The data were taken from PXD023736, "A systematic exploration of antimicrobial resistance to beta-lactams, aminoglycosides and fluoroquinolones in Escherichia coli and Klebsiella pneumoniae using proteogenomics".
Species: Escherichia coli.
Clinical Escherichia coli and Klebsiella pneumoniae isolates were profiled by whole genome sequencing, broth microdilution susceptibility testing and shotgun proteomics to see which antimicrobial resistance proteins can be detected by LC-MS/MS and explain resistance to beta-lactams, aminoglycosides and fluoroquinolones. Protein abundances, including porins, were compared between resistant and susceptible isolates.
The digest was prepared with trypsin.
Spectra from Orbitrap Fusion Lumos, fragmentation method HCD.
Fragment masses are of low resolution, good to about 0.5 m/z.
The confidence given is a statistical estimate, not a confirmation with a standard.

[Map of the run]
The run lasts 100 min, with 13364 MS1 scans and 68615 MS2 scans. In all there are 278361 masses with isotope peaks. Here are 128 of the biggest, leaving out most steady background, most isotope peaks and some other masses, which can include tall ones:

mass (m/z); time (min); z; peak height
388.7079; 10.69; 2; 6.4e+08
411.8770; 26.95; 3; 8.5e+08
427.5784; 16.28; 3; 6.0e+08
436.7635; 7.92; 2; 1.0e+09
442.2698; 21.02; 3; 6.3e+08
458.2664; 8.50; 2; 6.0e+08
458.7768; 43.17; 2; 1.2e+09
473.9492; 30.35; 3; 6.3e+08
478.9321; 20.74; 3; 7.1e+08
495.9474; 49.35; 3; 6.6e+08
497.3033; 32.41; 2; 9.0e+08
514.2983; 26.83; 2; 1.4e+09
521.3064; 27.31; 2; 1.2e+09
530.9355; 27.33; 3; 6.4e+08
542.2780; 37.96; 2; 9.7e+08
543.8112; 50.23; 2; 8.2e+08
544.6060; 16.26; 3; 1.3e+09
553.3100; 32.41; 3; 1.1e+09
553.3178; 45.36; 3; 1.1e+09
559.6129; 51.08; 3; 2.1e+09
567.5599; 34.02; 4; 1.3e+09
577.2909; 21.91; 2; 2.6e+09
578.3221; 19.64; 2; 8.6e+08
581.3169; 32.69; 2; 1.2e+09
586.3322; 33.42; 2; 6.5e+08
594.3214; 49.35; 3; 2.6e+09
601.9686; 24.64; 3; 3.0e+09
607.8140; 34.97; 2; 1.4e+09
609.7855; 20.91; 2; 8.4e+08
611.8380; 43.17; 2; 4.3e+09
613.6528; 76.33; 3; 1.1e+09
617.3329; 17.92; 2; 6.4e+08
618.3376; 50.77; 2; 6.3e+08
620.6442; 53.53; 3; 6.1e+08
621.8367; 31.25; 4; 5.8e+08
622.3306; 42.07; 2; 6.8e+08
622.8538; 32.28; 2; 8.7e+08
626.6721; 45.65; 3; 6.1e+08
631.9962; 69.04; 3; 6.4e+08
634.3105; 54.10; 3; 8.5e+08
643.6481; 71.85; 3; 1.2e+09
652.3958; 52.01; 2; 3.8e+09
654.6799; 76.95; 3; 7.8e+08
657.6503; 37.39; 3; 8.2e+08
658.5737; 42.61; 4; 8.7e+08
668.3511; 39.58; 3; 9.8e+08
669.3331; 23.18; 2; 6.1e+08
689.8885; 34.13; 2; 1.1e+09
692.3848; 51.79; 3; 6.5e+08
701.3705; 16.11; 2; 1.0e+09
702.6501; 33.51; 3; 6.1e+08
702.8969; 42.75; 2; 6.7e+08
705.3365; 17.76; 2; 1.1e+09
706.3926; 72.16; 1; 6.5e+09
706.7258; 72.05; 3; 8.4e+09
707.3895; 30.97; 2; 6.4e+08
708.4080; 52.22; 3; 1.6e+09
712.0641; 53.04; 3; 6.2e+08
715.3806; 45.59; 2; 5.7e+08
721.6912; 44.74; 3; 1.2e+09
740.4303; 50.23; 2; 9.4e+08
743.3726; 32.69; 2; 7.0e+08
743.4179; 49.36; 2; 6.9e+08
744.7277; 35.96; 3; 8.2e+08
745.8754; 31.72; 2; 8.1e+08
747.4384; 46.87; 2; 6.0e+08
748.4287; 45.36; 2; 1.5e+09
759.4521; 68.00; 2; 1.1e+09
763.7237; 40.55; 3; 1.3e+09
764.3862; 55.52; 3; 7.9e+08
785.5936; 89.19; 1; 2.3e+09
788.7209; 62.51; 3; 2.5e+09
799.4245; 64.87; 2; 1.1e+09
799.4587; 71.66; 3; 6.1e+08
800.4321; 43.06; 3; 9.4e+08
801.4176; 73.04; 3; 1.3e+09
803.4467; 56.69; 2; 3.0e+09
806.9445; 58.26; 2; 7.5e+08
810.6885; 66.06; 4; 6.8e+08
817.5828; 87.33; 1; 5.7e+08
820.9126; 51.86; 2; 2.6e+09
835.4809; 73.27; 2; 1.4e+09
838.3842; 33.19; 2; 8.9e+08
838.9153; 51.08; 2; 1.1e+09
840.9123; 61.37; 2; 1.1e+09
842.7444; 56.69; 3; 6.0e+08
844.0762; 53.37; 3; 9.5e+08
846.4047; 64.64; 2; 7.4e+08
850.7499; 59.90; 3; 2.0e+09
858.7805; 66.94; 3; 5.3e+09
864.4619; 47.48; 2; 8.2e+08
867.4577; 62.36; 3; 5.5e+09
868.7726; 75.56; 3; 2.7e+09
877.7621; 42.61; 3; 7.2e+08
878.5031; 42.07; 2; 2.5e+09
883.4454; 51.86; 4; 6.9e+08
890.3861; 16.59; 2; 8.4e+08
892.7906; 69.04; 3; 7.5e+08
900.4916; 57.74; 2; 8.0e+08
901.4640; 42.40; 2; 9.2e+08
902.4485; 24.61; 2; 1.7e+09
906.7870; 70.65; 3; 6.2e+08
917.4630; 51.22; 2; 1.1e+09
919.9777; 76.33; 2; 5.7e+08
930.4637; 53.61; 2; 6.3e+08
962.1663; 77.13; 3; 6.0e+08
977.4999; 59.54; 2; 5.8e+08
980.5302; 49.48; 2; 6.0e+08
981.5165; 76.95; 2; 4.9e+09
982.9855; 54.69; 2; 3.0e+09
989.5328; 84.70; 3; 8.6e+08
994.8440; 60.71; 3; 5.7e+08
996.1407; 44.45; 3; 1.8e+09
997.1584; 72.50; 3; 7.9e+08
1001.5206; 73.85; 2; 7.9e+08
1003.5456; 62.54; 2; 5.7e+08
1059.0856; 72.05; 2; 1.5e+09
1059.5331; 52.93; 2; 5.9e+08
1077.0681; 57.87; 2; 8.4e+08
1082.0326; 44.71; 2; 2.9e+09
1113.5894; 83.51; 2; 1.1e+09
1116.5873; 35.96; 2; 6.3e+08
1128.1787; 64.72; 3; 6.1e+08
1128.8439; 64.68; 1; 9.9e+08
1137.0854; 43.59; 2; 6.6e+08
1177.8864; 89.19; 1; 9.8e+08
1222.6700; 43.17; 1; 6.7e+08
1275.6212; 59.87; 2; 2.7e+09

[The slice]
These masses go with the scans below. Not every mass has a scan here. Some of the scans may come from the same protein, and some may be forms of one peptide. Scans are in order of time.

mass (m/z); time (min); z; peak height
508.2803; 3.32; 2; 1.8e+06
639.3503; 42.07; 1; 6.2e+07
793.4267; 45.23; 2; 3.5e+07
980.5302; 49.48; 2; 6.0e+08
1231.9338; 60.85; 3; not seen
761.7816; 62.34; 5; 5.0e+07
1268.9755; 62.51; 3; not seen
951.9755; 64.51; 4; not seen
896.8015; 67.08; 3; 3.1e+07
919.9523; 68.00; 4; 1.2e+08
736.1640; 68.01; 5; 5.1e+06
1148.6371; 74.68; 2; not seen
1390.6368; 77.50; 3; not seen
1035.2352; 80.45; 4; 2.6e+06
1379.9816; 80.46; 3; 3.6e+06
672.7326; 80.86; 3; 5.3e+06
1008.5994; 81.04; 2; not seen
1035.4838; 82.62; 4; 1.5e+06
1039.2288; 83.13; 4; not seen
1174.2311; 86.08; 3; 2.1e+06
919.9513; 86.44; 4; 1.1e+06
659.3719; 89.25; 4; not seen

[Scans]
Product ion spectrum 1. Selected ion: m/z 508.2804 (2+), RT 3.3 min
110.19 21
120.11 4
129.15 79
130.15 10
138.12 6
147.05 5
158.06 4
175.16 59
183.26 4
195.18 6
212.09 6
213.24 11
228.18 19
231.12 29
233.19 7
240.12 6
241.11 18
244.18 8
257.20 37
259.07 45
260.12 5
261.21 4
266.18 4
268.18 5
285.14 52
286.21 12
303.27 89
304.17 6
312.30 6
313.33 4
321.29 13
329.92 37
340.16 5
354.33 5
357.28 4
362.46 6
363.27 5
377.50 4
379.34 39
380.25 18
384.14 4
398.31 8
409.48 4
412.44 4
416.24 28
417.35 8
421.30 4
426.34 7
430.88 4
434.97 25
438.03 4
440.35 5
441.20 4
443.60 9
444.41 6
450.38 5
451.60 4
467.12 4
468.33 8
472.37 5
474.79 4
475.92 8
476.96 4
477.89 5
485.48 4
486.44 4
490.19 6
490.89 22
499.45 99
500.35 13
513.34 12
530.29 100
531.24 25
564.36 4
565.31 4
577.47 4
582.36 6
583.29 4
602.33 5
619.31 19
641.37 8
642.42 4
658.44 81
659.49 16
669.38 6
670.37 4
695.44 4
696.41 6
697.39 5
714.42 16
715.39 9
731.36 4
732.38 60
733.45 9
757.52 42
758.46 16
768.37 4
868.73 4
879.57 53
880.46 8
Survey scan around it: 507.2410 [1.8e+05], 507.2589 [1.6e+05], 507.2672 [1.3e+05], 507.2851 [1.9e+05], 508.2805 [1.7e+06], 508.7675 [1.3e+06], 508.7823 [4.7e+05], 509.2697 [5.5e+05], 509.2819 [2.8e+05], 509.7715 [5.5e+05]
Call: EEVKNIQR
Certainty: very high, 99%
Source protein: Aspartate ammonia-lyase (aspA, Q8XDS0)
What each peak is: y1 175.16, a2 231.12, b2-H2O 241.11, b2 259.07, y2-H2O 285.14, y2 303.27, y5 2+ 329.92, b3-H2O 340.16, y6 2+ 379.34, y3-H2O 398.31, y3 416.24, y3 13C 417.35, y7-H2O 2+ 434.97, b4-H2O 468.33, precursor-H2O 2+ 499.45, y4-NH3 513.34, y4 530.29, y4 13C 531.24, b5-H2O 582.36, y5-NH3 641.37, y5-NH3 13C 642.42, y5 658.44, y5 13C 659.49, b6-H2O 695.44, b6-NH3 696.41, y6 757.52, y6 13C 758.46

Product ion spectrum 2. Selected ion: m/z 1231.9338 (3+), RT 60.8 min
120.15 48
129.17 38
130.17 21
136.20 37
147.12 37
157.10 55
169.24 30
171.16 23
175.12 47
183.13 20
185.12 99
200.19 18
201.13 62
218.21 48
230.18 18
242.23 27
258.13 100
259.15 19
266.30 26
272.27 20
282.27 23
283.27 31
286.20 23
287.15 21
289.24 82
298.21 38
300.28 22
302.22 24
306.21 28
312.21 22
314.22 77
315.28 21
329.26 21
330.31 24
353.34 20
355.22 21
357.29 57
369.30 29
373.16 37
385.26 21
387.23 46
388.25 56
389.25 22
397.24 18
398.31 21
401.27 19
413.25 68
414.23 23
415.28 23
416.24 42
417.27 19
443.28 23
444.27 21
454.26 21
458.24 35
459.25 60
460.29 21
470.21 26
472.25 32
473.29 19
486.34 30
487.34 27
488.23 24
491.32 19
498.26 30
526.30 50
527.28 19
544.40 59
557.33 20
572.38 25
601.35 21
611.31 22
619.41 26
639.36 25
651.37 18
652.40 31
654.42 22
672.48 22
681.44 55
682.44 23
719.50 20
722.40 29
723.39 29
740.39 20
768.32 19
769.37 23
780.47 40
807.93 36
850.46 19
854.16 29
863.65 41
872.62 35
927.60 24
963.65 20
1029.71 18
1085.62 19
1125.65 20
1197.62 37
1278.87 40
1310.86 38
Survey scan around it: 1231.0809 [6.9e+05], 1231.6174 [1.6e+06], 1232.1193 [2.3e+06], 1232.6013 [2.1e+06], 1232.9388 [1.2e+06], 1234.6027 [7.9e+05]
Call: LAEVTGFPC[Carbamidomethyl]VPAEDLIEATSDC[Carbamidomethyl]GAYVM[Oxidation]VHGALKR isolated at M+1
Certainty: high, 90%
Source protein: Aspartate ammonia-lyase (aspA, Q8XDS0)
What each peak is: immonium F 120.15, immonium Y 136.20, a2 or y1-H2O 157.10, y1 175.12, b2 185.12, a3 or y2-NH3 286.20, b3 314.22, a4 385.26, y3-H2O 398.31, b4 413.25, b4 13C 414.23, y3 416.24, a5 486.34, y4 487.34, y5-H2O 526.30, y5 544.40, y6 681.44, y6 13C 682.44, y7 780.47, y8 927.60

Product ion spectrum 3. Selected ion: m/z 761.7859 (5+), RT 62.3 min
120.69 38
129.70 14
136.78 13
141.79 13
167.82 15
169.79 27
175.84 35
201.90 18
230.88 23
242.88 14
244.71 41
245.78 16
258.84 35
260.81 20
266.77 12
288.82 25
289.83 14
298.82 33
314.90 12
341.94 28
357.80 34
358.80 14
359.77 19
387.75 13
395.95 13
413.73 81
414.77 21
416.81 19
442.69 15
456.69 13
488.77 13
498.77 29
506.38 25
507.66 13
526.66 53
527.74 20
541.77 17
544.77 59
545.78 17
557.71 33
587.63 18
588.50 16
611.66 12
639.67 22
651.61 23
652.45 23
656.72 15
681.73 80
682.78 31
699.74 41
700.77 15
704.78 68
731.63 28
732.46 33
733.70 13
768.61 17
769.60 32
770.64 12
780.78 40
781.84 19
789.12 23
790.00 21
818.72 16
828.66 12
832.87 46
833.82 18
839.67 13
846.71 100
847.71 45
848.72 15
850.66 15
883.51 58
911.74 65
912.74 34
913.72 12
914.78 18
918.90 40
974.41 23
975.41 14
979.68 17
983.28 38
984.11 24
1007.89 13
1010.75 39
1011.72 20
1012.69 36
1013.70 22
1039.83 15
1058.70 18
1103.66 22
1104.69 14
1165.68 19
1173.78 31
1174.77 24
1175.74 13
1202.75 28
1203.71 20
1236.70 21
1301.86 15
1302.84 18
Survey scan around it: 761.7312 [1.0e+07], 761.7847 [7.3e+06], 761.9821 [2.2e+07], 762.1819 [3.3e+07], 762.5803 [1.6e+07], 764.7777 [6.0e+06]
Call: KLAEVTGFPC[Carbamidomethyl]VPAEDLIEATSDC[Carbamidomethyl]GAYVMVHGALKR
Certainty: high, 90%
Source protein: Aspartate ammonia-lyase (aspA, Q8XDS0)
What each peak is: b4 442.69, y8 2+ 456.69, y5-H2O 526.66, y5-H2O 13C 527.74, b5 541.77, y5 544.77, y5 13C 545.78, y10 2+ 587.63, y6 681.73, y6 13C 682.78, b7 699.74, b7 13C 700.77, y7 780.78, y7 13C 781.84, b8-H2O 828.66, y15 2+ 832.87, b8 846.71, b8 13C 847.71, y8 911.74, y8 13C 912.74, y17 2+ 918.90, y18 2+ 983.28, y9 1010.75, y9 13C 1011.72, y19 2+ 1039.83, b10 1103.66, b10 13C 1104.69, y10 1173.78, y10 13C 1174.77, b11 1202.75, b11 13C 1203.71, y12 1301.86

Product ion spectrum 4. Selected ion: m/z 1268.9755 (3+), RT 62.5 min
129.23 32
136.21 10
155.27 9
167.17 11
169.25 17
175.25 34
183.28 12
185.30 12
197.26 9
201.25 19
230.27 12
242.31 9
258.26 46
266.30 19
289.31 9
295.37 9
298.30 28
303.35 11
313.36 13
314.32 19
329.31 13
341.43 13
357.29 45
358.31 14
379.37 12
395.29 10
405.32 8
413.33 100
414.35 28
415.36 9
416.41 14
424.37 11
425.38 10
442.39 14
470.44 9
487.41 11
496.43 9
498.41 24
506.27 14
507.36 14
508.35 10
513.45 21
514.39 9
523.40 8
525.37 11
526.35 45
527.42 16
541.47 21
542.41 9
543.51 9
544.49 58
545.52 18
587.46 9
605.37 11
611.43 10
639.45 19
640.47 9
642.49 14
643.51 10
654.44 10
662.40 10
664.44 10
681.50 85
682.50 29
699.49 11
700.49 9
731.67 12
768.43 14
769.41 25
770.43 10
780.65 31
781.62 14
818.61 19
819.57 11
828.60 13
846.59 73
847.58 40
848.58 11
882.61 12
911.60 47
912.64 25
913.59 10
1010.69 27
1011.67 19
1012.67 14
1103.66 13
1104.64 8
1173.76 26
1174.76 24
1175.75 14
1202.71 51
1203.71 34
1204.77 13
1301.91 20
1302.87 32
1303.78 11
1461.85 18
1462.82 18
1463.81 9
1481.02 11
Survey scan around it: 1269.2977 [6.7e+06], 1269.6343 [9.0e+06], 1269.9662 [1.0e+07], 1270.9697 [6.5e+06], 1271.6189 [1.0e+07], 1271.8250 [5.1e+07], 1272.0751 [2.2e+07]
The same neutral mass as scan 3, at another charge and at about the same time. Shared peaks include that scan's b11, y5, y6, y7, y8, y9, y10 and y10 2+.
Call: KLAEVTGFPC[Carbamidomethyl]VPAEDLIEATSDC[Carbamidomethyl]GAYVMVHGALKR
Certainty: high, 90%
Source protein: Aspartate ammonia-lyase (aspA, Q8XDS0)
What each peak is: immonium Y 136.21, y1 175.25, b2 242.31, y2 303.35, b3 313.36, y6 2+ or b7-H2O 2+ 341.43, y3 416.41, b4 442.39, y4-NH3 470.44, y4 487.41, a5 513.45, b5-H2O 523.40, y5-H2O 526.35, b5 541.47, b5 13C 542.41, y5 544.49, y5 13C 545.52, y10 2+ 587.46, b6 642.49, y6-NH3 664.44, y6 681.50, b7 699.49, y7 780.65, y7 13C 781.62, a8 818.61, b8-H2O 828.60, b8 846.59, b8 13C 847.58, y8 911.60, y8 13C 912.64, y9 1010.69, y9 13C 1011.67, b10 1103.66, b10 13C 1104.64, y10 1173.76, y10 13C 1174.76, b11 1202.71, b11 13C 1203.71, y13 1461.85, y13 13C 1462.82

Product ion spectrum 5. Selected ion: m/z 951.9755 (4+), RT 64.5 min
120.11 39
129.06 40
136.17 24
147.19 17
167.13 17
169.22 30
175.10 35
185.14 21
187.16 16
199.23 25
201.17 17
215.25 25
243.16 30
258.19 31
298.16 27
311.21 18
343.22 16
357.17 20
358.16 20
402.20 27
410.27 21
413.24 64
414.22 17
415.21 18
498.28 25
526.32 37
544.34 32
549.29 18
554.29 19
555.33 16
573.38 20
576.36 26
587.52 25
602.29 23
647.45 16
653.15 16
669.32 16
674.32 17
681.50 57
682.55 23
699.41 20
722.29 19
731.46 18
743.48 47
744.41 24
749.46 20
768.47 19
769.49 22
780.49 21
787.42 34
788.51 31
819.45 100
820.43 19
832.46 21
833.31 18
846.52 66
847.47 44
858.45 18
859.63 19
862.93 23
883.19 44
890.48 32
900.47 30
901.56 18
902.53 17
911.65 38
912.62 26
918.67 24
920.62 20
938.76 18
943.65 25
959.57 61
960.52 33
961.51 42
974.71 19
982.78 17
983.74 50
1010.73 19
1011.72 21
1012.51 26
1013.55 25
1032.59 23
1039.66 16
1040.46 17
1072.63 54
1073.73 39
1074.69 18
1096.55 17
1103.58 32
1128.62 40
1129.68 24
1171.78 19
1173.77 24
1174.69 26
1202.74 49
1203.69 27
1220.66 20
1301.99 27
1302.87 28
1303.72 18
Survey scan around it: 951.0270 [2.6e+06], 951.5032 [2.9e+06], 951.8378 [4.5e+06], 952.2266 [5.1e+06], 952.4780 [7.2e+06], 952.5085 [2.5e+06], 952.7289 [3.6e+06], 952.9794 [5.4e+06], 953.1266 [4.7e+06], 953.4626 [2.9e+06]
Same neutral mass as scan 3, at another charge, but 2 min later. Recurring here: that scan's y7, y8, y9, y10, y10 2+, y15 2+, y17 2+ and y19 2+.
Call: KLAEVTGFPC[Carbamidomethyl]VPAEDLIEATSDC[Carbamidomethyl]GAYVMVHGALKR
Certainty: very high, 99%
Source protein: Aspartate ammonia-lyase (aspA, Q8XDS0)
What each peak is: immonium F 120.11, immonium Y 136.17, y1 175.10, y5-H2O 526.32, y5 544.34, y10 2+ 587.52, y6 681.50, y6 13C 682.55, b7 699.41, y13 2+ or y20 3+ 731.46, y7 780.49, y15 2+ 832.46, b8 846.52, b8 13C 847.47, y16 2+ 883.19, y8 911.65, y8 13C 912.62, y17 2+ 918.67, b9 943.65, y9 1010.73, y19 2+ 1039.66, y20 2+ 1096.55, b10 1103.58, y10 1173.77, b11 1202.74, b11 13C 1203.69, y12 or y24 2+ 1301.99

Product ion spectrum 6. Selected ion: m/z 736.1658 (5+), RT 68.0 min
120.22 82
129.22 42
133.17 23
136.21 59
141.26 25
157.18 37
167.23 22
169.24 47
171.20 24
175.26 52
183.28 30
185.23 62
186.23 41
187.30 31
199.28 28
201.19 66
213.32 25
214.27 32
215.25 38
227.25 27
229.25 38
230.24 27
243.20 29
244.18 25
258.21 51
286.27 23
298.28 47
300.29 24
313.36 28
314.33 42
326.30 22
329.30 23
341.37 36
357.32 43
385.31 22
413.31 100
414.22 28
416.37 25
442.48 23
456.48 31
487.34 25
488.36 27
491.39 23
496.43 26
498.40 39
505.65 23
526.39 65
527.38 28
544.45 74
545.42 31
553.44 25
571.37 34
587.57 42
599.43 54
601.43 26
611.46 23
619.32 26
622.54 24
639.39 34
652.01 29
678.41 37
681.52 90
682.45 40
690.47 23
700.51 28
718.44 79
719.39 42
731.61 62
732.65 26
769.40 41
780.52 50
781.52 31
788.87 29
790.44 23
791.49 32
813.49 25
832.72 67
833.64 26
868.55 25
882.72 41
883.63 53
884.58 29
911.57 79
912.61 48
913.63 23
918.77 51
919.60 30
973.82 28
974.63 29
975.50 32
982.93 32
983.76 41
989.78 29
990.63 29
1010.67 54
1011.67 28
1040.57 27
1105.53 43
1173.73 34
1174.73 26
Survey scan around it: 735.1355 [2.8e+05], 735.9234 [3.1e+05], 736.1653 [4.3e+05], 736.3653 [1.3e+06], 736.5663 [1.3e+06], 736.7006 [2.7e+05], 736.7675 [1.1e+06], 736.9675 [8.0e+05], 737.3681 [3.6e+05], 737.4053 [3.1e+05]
Compared with scan 5, this peptide measures about 128.08 Da lighter. Recurring here: scan 5's y1, y5, y6, y7, y8, y9, y10 and y17 2+. Moved by the same mass: scan 5's b7 to 571.37 (b6 here), b8 to 718.44 (b7 here), b10 to 975.50 (b9 here).
Call: LAEVTGFPC[Carbamidomethyl]VPAEDLIEATSDC[Carbamidomethyl]GAYVMVHGALKR
Certainty: very high, 99%
Source protein: Aspartate ammonia-lyase (aspA, Q8XDS0)
What each peak is: immonium F 120.22, immonium Y 136.21, a2 or y1-H2O 157.18, b2-H2O 167.23, y1 175.26, b2 185.23, a3 or y2-NH3 286.27, b3 314.33, a4 385.31, b4 413.31, b4 13C 414.22, y3 416.37, y4 487.34, b5-H2O 496.43, y5-H2O 526.39, y5 544.45, y5 13C 545.42, b6-H2O 553.44, b6 571.37, y6 681.52, y6 13C 682.45, a7 690.47, b7-H2O 700.51, b7 718.44, b7 13C 719.39, y7 780.52, y7 13C 781.52, y8 911.57, y8 13C 912.61, y17 2+ 918.77, b9 975.50, y18 2+ 982.93, y9 1010.67, y9 13C 1011.67, y10 1173.73, y10 13C 1174.73

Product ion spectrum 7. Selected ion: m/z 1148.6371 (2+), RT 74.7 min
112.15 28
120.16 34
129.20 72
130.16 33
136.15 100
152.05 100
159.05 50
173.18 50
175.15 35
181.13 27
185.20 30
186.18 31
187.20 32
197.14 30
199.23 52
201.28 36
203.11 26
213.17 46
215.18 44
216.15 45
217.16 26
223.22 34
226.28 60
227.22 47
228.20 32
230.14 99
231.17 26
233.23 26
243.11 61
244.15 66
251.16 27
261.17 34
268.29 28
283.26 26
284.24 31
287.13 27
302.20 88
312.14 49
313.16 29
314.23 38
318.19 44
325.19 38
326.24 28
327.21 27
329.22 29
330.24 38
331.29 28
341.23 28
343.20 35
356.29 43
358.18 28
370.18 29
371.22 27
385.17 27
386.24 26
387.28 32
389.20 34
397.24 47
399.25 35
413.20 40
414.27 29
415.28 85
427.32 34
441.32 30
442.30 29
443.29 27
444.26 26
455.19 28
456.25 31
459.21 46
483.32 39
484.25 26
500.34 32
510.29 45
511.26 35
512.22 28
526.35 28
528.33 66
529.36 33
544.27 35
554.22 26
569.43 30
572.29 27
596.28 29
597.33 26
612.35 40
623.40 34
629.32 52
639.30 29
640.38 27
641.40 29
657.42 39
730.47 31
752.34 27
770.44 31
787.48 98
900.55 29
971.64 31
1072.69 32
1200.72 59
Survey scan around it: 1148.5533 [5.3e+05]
Call: TAELLLEVNLGATAIGTGLNTPK
Certainty: very high, 98%
Source protein: Aspartate ammonia-lyase (aspA, Q8XDS0)
What each peak is: b2 173.18, y2 244.15, b3 302.20, b4-H2O 397.24, b4 415.28, y4-H2O 441.32, y4 459.21, b5-H2O 510.29, b5 528.33, y5 572.29, b6-H2O 623.40, y6 629.32, b6 641.40, y14 2+ 657.42, y7 730.47, b7 770.44, y8 787.48, y9 900.55, y10 971.64, y11 1072.69, y13 1200.72

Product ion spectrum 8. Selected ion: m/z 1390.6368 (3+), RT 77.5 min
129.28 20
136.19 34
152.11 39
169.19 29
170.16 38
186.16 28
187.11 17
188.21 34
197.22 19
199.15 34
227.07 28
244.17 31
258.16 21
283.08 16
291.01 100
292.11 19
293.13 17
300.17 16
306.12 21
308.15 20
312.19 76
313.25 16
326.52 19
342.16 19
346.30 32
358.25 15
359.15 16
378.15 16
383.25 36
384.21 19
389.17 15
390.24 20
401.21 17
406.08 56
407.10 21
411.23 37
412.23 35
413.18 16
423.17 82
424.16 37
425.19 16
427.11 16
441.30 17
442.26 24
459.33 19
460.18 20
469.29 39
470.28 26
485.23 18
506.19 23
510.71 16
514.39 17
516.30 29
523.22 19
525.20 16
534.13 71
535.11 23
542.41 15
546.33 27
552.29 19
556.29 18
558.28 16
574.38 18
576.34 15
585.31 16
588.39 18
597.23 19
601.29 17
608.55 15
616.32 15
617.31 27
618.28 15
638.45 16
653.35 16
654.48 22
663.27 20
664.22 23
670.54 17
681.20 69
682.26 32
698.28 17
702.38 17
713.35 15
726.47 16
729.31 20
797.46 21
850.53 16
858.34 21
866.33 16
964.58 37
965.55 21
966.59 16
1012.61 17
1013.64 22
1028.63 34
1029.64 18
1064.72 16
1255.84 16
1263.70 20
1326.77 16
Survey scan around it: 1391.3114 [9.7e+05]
Call: C[Carbamidomethyl]M[Oxidation]DQFPVDVYQGGAGTSVNMNTNEVLANIGLELM[Oxidation]GHQK
Certainty: moderate, 80%
Other contenders: C[Carbamidomethyl]MDQFPVDVYQGGAGTSVNM[Oxidation]NTNEVLANIGLELM[Oxidation]GHQK [very low, 10%]
Source protein: Aspartate ammonia-lyase (aspA, Q8XDS0)
What each peak is under the best match: immonium Y 136.19, y2-NH3 258.16, b2 308.15, b3 423.17, y4 469.29, b4-NH3 534.13, b4-NH3 13C 535.11, y5 616.32, b5-NH3 681.20, b5-NH3 13C 682.26, b5 698.28, y6 729.31, y7 858.34, y9 1028.63, y9 13C 1029.64, y19 2+ 1064.72, y11 1255.84, y12 1326.77

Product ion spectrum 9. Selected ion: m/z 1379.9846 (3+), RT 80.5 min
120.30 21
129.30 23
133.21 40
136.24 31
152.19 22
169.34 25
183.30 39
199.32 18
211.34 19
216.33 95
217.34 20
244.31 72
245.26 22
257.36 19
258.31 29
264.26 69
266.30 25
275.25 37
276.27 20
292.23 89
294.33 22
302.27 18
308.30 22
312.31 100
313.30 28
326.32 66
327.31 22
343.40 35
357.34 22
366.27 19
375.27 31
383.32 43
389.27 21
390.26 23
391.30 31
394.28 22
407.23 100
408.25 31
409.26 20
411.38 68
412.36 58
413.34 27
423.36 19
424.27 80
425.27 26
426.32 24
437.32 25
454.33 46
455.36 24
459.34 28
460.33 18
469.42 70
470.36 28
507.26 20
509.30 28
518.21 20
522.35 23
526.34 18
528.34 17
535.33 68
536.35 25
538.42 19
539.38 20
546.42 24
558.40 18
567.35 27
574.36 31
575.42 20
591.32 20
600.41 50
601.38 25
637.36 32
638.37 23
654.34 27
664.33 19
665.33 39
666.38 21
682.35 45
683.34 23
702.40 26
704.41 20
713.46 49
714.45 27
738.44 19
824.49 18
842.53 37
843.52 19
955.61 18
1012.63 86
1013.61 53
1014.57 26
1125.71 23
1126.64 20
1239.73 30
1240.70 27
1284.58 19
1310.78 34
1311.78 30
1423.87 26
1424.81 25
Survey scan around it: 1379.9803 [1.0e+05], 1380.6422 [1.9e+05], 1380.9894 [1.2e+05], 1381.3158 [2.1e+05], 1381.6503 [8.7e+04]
Call: C[Carbamidomethyl]MDQFPVDVYQGGAGTSVNMNTNEVLANIGLELMGHQK
Certainty: high, 90%
Source protein: Aspartate ammonia-lyase (aspA, Q8XDS0)
What each peak is: immonium F 120.30, a1 133.21, immonium Y 136.24, a2 264.26, y2 275.25, b2 292.23, y6 2+ 357.34, b3-H2O 389.27, b3 407.23, b3 13C 408.25, y3 412.36, y4 469.42, y4 13C 470.36, b4-NH3 518.21, b4 535.33, b4 13C 536.35, y5 600.41, y5 13C 601.38, a5 654.34, b5-H2O 664.33, b5-NH3 665.33, b5-NH3 13C 666.38, b5 682.35, b5 13C 683.34, y6 713.46, y6 13C 714.45, y7-H2O 824.49, y7 842.53, y7 13C 843.52, y8 955.61, y9 1012.63, y9 13C 1013.61, y10 1125.71, y10 13C 1126.64, y11 1239.73, y11 13C 1240.70, y12 1310.78, y12 13C 1311.78, y13 1423.87, y13 13C 1424.81

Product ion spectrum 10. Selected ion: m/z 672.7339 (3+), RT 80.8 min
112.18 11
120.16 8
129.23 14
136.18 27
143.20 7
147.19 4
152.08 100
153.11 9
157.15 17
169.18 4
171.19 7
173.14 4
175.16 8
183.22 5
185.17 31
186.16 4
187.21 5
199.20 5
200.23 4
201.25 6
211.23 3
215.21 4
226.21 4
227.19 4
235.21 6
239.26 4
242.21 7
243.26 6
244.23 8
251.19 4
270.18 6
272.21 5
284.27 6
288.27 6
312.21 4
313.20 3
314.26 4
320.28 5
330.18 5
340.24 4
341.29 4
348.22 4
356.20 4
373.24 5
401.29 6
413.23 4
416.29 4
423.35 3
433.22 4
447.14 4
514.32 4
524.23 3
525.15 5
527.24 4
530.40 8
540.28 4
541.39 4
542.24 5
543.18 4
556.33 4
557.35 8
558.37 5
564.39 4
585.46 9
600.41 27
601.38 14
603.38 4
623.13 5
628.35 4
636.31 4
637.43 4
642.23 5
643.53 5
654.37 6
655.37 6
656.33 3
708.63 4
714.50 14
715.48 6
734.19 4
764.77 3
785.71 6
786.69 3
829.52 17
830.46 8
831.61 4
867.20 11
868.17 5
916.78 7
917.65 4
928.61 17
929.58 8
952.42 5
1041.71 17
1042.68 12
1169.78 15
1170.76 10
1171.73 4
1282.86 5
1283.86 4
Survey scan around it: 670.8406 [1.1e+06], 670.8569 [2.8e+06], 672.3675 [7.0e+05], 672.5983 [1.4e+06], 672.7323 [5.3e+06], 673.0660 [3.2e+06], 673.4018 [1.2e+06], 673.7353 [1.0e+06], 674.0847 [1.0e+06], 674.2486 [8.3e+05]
Call: IAVYSSLIKLVDAINQLR
Certainty: very high, 99%
Source protein: Aspartate ammonia-lyase (aspA, Q8XDS0)
What each peak is: immonium Y 136.18, y1-H2O or a2 157.15, y1 175.16, b2 185.17, b3 284.27, y2 288.27, y3 416.29, y4 530.40, y10 2+ or b11-H2O 2+ 585.46, b6-H2O 603.38, y6 714.50, y6 13C 715.48, y14 2+ 785.71, y7 829.52, y7 13C 830.46, y15 2+ 867.20, y16 2+ 916.78, y8 928.61, y8 13C 929.58, y9 1041.71, y9 13C 1042.68, y10 1169.78, y10 13C 1170.76, y11 1282.86, y11 13C 1283.86

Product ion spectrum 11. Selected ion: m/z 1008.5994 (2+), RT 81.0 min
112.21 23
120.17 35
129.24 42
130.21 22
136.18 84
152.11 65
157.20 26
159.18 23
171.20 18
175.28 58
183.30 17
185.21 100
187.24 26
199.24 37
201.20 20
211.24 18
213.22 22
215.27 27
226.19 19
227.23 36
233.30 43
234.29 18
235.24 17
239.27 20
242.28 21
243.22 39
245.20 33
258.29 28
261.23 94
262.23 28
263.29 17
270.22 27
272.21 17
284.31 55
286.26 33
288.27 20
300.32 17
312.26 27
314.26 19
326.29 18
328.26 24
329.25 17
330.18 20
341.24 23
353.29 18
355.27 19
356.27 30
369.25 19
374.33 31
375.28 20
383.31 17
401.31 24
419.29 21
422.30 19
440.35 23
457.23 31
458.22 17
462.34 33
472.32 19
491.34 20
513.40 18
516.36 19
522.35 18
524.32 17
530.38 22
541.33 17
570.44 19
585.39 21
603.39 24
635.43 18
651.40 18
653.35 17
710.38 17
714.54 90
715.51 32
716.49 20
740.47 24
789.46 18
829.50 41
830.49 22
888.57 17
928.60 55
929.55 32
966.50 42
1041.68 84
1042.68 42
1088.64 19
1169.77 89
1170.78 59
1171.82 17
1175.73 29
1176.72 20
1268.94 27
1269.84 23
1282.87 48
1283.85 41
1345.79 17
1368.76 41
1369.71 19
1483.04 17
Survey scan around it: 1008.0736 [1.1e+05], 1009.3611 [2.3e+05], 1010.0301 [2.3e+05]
Same neutral mass as scan 10, at another charge and at about the same time. Shared peaks include scan 10's y2, y4, y6, y7, y8, y9, y10 and y11.
Call: IAVYSSLIKLVDAINQLR
Certainty: very high, 99%
Source protein: Aspartate ammonia-lyase (aspA, Q8XDS0)
What each peak is: immonium Y 136.18, a2 or y1-H2O 157.20, y1 175.28, b2 185.21, y2-H2O 270.22, b3 284.31, y2 288.27, a4 419.29, b5-H2O 516.36, y4 530.38, b6-H2O 603.39, y6 714.54, y6 13C 715.51, y7 829.50, y7 13C 830.49, y8 928.60, y8 13C 929.55, y9 1041.68, y9 13C 1042.68, b10 1088.64, y10 1169.77, y10 13C 1170.78, y11 1282.87, y11 13C 1283.85, y13 1483.04

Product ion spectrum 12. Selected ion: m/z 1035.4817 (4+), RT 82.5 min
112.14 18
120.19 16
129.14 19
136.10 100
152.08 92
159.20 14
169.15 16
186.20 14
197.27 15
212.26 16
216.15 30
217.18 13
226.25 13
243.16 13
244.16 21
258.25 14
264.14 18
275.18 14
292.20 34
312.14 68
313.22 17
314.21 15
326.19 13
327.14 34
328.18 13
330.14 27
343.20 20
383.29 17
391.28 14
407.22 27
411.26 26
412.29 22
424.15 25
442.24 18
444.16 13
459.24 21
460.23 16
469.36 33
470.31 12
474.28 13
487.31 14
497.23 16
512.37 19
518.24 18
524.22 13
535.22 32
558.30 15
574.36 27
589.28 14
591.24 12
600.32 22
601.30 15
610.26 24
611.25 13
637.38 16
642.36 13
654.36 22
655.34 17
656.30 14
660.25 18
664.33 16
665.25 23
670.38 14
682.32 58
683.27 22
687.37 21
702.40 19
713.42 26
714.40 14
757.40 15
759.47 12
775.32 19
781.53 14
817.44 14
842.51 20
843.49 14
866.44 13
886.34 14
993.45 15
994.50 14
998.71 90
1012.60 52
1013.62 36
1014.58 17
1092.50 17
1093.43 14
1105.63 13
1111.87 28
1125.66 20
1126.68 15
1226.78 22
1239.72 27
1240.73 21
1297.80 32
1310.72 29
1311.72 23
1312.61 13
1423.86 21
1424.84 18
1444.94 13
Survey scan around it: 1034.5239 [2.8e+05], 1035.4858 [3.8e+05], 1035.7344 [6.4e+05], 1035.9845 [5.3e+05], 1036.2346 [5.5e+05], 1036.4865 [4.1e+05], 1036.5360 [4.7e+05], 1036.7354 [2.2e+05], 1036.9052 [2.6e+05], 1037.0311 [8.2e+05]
Call: C[Carbamidomethyl]MDQFPVDVYQGGAGTSVNMNTNEVLAN[Deamidated]IGLELMGHQK
Certainty: very low, 25%
Other contenders: C[Carbamidomethyl]MDQFPVDVYQGGAGTSVN[Deamidated]MNTNEVLANIGLELMGHQK [very low, 15%]; C[Carbamidomethyl]MDQFPVDVYQGGAGTSVNMN[Deamidated]TNEVLANIGLELMGHQK [very low, 15%]; C[Carbamidomethyl]MDQFPVDVYQGGAGTSVNMNTN[Deamidated]EVLANIGLELMGHQK [very low, 10%]; anything else [very low, 35%]
Source protein: Aspartate ammonia-lyase (aspA, Q8XDS0), if the peptide is right
What each peak is under the best match: immonium F 120.19, y1-H2O 129.14, immonium Y 136.10, y2-NH3 258.25, a2 264.14, y2 275.18, b2 292.20, b3 407.22, y3 412.29, y4 469.36, y4 13C 470.31, b4-NH3 518.24, b4 535.22, y5 600.32, a5 654.36, b5-H2O 664.33, b5-NH3 665.25, b5 682.32, b5 13C 683.27, y6 713.42, y6 13C 714.40, y7 842.51, b8 993.45, y9 1012.60, y9 13C 1013.62, b9 1092.50, b9 13C 1093.43, y10 1125.66, y10 13C 1126.68, y11 1240.73, y12 1311.72, y12 13C 1312.61, y13 1424.84

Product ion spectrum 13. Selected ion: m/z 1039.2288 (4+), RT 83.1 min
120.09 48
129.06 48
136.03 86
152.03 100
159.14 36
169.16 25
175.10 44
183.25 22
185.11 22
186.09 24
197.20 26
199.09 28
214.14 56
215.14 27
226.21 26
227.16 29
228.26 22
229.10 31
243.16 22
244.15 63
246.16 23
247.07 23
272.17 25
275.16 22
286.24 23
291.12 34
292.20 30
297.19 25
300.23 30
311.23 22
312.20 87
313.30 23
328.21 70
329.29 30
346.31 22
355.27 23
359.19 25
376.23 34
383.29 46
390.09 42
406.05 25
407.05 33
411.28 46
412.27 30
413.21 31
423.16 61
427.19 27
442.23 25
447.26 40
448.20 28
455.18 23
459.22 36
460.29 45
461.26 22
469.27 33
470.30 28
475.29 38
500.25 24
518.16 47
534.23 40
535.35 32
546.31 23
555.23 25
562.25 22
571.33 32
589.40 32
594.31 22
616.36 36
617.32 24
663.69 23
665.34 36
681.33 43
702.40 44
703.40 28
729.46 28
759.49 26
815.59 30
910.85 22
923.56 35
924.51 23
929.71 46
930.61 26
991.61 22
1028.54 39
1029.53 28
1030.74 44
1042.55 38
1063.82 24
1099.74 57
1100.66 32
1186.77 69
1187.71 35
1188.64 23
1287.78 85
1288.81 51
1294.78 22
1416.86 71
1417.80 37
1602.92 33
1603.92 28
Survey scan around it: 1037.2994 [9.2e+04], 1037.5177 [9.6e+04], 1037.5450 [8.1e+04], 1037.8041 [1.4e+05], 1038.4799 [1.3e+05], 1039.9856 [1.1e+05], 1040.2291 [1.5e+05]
Compared with scan 9, this peptide measures about 15.95 Da heavier. The peaks in common include that scan's b3, y2 and y4. Shifted by that mass: that scan's y5 to 616.36, y6 to 729.46, y9 to 1028.54.
Call: C[Carbamidomethyl]MDQFPVDVYQGGAGTSVNMNTNEVLANIGLELM[Oxidation]GHQK
Certainty: high, 90%
Source protein: Aspartate ammonia-lyase (aspA, Q8XDS0)
What each peak is: immonium F 120.09, y1-H2O 129.06, immonium Y 136.03, y2 275.16, b3 407.05, y4 469.27, y10 2+ 571.33, y5 616.36, y6 729.46, y9 1028.54, y9 13C 1029.53

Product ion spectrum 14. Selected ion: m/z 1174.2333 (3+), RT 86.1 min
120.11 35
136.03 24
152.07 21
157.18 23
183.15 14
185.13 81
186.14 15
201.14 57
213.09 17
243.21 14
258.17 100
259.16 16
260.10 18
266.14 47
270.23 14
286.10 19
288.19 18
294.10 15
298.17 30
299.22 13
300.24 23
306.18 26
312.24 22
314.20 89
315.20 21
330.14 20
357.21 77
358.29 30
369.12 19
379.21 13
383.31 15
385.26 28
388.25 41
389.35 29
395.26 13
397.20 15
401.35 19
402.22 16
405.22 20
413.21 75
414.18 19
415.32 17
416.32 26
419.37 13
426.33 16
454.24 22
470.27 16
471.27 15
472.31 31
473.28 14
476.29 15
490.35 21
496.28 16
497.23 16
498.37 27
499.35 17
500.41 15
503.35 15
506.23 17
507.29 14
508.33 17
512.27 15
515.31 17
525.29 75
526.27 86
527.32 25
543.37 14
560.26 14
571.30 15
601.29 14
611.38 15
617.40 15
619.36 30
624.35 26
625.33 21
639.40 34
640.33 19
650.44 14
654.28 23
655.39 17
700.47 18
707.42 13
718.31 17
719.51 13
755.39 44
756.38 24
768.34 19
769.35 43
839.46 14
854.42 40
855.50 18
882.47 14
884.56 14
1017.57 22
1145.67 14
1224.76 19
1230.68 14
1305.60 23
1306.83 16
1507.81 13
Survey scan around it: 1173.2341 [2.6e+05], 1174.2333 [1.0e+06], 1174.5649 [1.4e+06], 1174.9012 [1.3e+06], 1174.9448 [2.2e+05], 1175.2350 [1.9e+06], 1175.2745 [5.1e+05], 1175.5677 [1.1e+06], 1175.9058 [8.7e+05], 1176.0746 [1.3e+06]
Relative to scan 6, this peptide measures about 156.11 Da lighter. Recurring here: that scan's b2, b3, b4, b6 and b7. Shifted by that mass: that scan's y3 to 260.10 (y2 here), y5 to 388.25 (y4 here), y6 to 525.29 (y5 here), y7 to 624.35 (y6 here), y8 to 755.39 (y7 here).
Call: LAEVTGFPC[Carbamidomethyl]VPAEDLIEATSDC[Carbamidomethyl]GAYVMVHGALK
Certainty: high, 90%
Source protein: Aspartate ammonia-lyase (aspA, Q8XDS0)
What each peak is: immonium F 120.11, immonium Y 136.03, b2 185.13, y2 260.10, a3 or b6 2+ 286.10, b3 314.20, a4 385.26, y4 388.25, b4 413.21, b4 13C 414.18, b5-H2O 496.28, y5 525.29, b6 571.30, y6 624.35, b7 718.31, y7 755.39, y7 13C 756.38, y8 854.42, y8 13C 855.50, y9 1017.57, y11 1145.67, y12 1305.60, y14 1507.81

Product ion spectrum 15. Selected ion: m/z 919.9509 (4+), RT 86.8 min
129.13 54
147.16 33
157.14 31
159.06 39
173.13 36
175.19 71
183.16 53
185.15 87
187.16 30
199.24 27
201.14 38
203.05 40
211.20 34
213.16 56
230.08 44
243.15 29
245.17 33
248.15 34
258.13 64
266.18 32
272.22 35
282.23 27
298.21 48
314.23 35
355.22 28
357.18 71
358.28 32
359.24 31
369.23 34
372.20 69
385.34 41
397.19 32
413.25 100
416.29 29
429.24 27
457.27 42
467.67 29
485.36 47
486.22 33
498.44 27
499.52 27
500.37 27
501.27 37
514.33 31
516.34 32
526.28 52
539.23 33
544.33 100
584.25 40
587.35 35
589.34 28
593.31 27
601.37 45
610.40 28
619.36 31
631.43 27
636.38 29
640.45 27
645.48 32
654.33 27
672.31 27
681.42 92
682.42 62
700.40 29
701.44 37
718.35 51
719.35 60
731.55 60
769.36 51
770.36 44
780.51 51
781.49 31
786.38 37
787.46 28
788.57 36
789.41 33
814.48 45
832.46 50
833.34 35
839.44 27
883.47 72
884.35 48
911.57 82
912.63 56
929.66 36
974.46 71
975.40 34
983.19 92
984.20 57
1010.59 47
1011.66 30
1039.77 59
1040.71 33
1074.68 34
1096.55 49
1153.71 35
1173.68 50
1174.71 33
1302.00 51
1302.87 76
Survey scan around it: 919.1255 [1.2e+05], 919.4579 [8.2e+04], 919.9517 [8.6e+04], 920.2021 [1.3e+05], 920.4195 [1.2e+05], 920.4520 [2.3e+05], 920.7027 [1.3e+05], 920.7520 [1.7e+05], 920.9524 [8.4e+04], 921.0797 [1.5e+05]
The same neutral mass as scan 6, at another charge, but 19 min later. The peaks in common include that scan's y3, y5, y6, y7, y8, y9, y10 and y18 2+.
Call: LAEVTGFPC[Carbamidomethyl]VPAEDLIEATSDC[Carbamidomethyl]GAYVMVHGALKR
Certainty: very high, 99%
Source protein: Aspartate ammonia-lyase (aspA, Q8XDS0)
What each peak is: a2 or y1-H2O 157.14, y1 175.19, b2 185.15, b3 314.23, b4 413.25, y3 416.29, b5 514.33, y5 544.33, y6 681.42, b7-H2O 700.40, b7 718.35, y7 780.51, y7 13C 781.49, y8 911.57, y8 13C 912.63, y18 2+ 983.19, y9 1010.59, y9 13C 1011.66, y19 2+ 1039.77, y20 2+ 1096.55, y21 2+ 1153.71, y10 1173.68, y10 13C 1174.71

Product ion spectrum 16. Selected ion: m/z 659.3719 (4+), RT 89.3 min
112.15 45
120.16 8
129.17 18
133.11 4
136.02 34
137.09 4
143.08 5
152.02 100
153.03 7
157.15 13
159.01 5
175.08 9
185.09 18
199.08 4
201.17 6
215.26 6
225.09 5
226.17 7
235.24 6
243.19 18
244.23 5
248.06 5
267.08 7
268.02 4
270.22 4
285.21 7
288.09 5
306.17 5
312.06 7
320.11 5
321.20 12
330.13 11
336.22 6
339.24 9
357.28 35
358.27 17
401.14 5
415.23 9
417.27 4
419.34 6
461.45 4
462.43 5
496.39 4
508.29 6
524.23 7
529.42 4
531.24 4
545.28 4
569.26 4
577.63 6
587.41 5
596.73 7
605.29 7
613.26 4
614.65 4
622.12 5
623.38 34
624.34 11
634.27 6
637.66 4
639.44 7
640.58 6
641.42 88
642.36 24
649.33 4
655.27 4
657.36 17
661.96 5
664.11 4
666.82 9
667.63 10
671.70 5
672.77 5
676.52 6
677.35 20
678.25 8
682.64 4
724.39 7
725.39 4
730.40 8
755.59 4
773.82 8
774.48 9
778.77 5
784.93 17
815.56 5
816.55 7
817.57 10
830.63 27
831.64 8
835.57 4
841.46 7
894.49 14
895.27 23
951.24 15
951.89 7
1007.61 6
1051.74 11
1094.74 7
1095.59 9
Relative to scan 10, this peptide measures about 618.28 Da heavier. Recurring here: that scan's b2 and y1. Moved by the same mass, divided by the ion's charge: scan 10's y14 2+ to 1094.74 (y19 2+ here).
Call: IAVYSSLIKLVDAINQLREGFER
Certainty: very high, 99%
Source protein: Aspartate ammonia-lyase (aspA, Q8XDS0)
What each peak is: immonium F 120.16, immonium Y 136.02, a2 or y1-H2O 157.15, y1 175.08, b2 185.09, y4 508.29, y11 2+ or b18 3+ 666.82, y19 3+ 730.40, y13 2+ 773.82, y21 3+ 817.57, y14 2+ 830.63, y15 2+ 894.49, y16 2+ 951.24, y17 2+ 1007.61, y19 2+ 1094.74

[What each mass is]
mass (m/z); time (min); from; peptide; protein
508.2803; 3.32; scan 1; EEVKNIQR; aspA
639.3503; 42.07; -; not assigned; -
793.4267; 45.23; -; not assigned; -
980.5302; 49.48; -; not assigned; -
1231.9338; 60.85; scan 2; LAEVTGFPC[Carbamidomethyl]VPAEDLIEATSDC[Carbamidomethyl]GAYVM[Oxidation]VHGALKR isolated at M+1; aspA
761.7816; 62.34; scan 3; KLAEVTGFPC[Carbamidomethyl]VPAEDLIEATSDC[Carbamidomethyl]GAYVMVHGALKR; aspA
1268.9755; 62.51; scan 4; KLAEVTGFPC[Carbamidomethyl]VPAEDLIEATSDC[Carbamidomethyl]GAYVMVHGALKR; aspA
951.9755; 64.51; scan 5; KLAEVTGFPC[Carbamidomethyl]VPAEDLIEATSDC[Carbamidomethyl]GAYVMVHGALKR; aspA
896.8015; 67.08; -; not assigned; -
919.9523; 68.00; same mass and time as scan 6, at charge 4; LAEVTGFPC[Carbamidomethyl]VPAEDLIEATSDC[Carbamidomethyl]GAYVMVHGALKR; aspA
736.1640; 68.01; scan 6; LAEVTGFPC[Carbamidomethyl]VPAEDLIEATSDC[Carbamidomethyl]GAYVMVHGALKR; aspA
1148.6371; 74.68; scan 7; TAELLLEVNLGATAIGTGLNTPK; aspA
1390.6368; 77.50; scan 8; C[Carbamidomethyl]M[Oxidation]DQFPVDVYQGGAGTSVNMNTNEVLANIGLELM[Oxidation]GHQK (site uncertain); aspA
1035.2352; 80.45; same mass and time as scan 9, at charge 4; C[Carbamidomethyl]MDQFPVDVYQGGAGTSVNMNTNEVLANIGLELMGHQK; aspA
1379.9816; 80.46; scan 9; C[Carbamidomethyl]MDQFPVDVYQGGAGTSVNMNTNEVLANIGLELMGHQK; aspA
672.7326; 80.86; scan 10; IAVYSSLIKLVDAINQLR; aspA
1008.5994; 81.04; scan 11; IAVYSSLIKLVDAINQLR; aspA
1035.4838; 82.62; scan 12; C[Carbamidomethyl]MDQFPVDVYQGGAGTSVNMNTNEVLAN[Deamidated]IGLELMGHQK (only a guess); aspA, if the peptide is right
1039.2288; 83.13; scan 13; C[Carbamidomethyl]MDQFPVDVYQGGAGTSVNMNTNEVLANIGLELM[Oxidation]GHQK; aspA
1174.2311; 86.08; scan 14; LAEVTGFPC[Carbamidomethyl]VPAEDLIEATSDC[Carbamidomethyl]GAYVMVHGALK; aspA
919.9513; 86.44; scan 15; LAEVTGFPC[Carbamidomethyl]VPAEDLIEATSDC[Carbamidomethyl]GAYVMVHGALKR; aspA
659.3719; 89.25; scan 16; IAVYSSLIKLVDAINQLREGFER; aspA

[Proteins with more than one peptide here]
- Scans 1, 2, 3, 4, 5, 6, 7, 8, 9, 10, 11, 13, 14, 15 and 16: 8 peptides of Aspartate ammonia-lyase (aspA, Q8XDS0). These scans cover residues 89-126, 154-176, 213-243 and 252-286 of its 478 residues. Scan 12 may belong here too.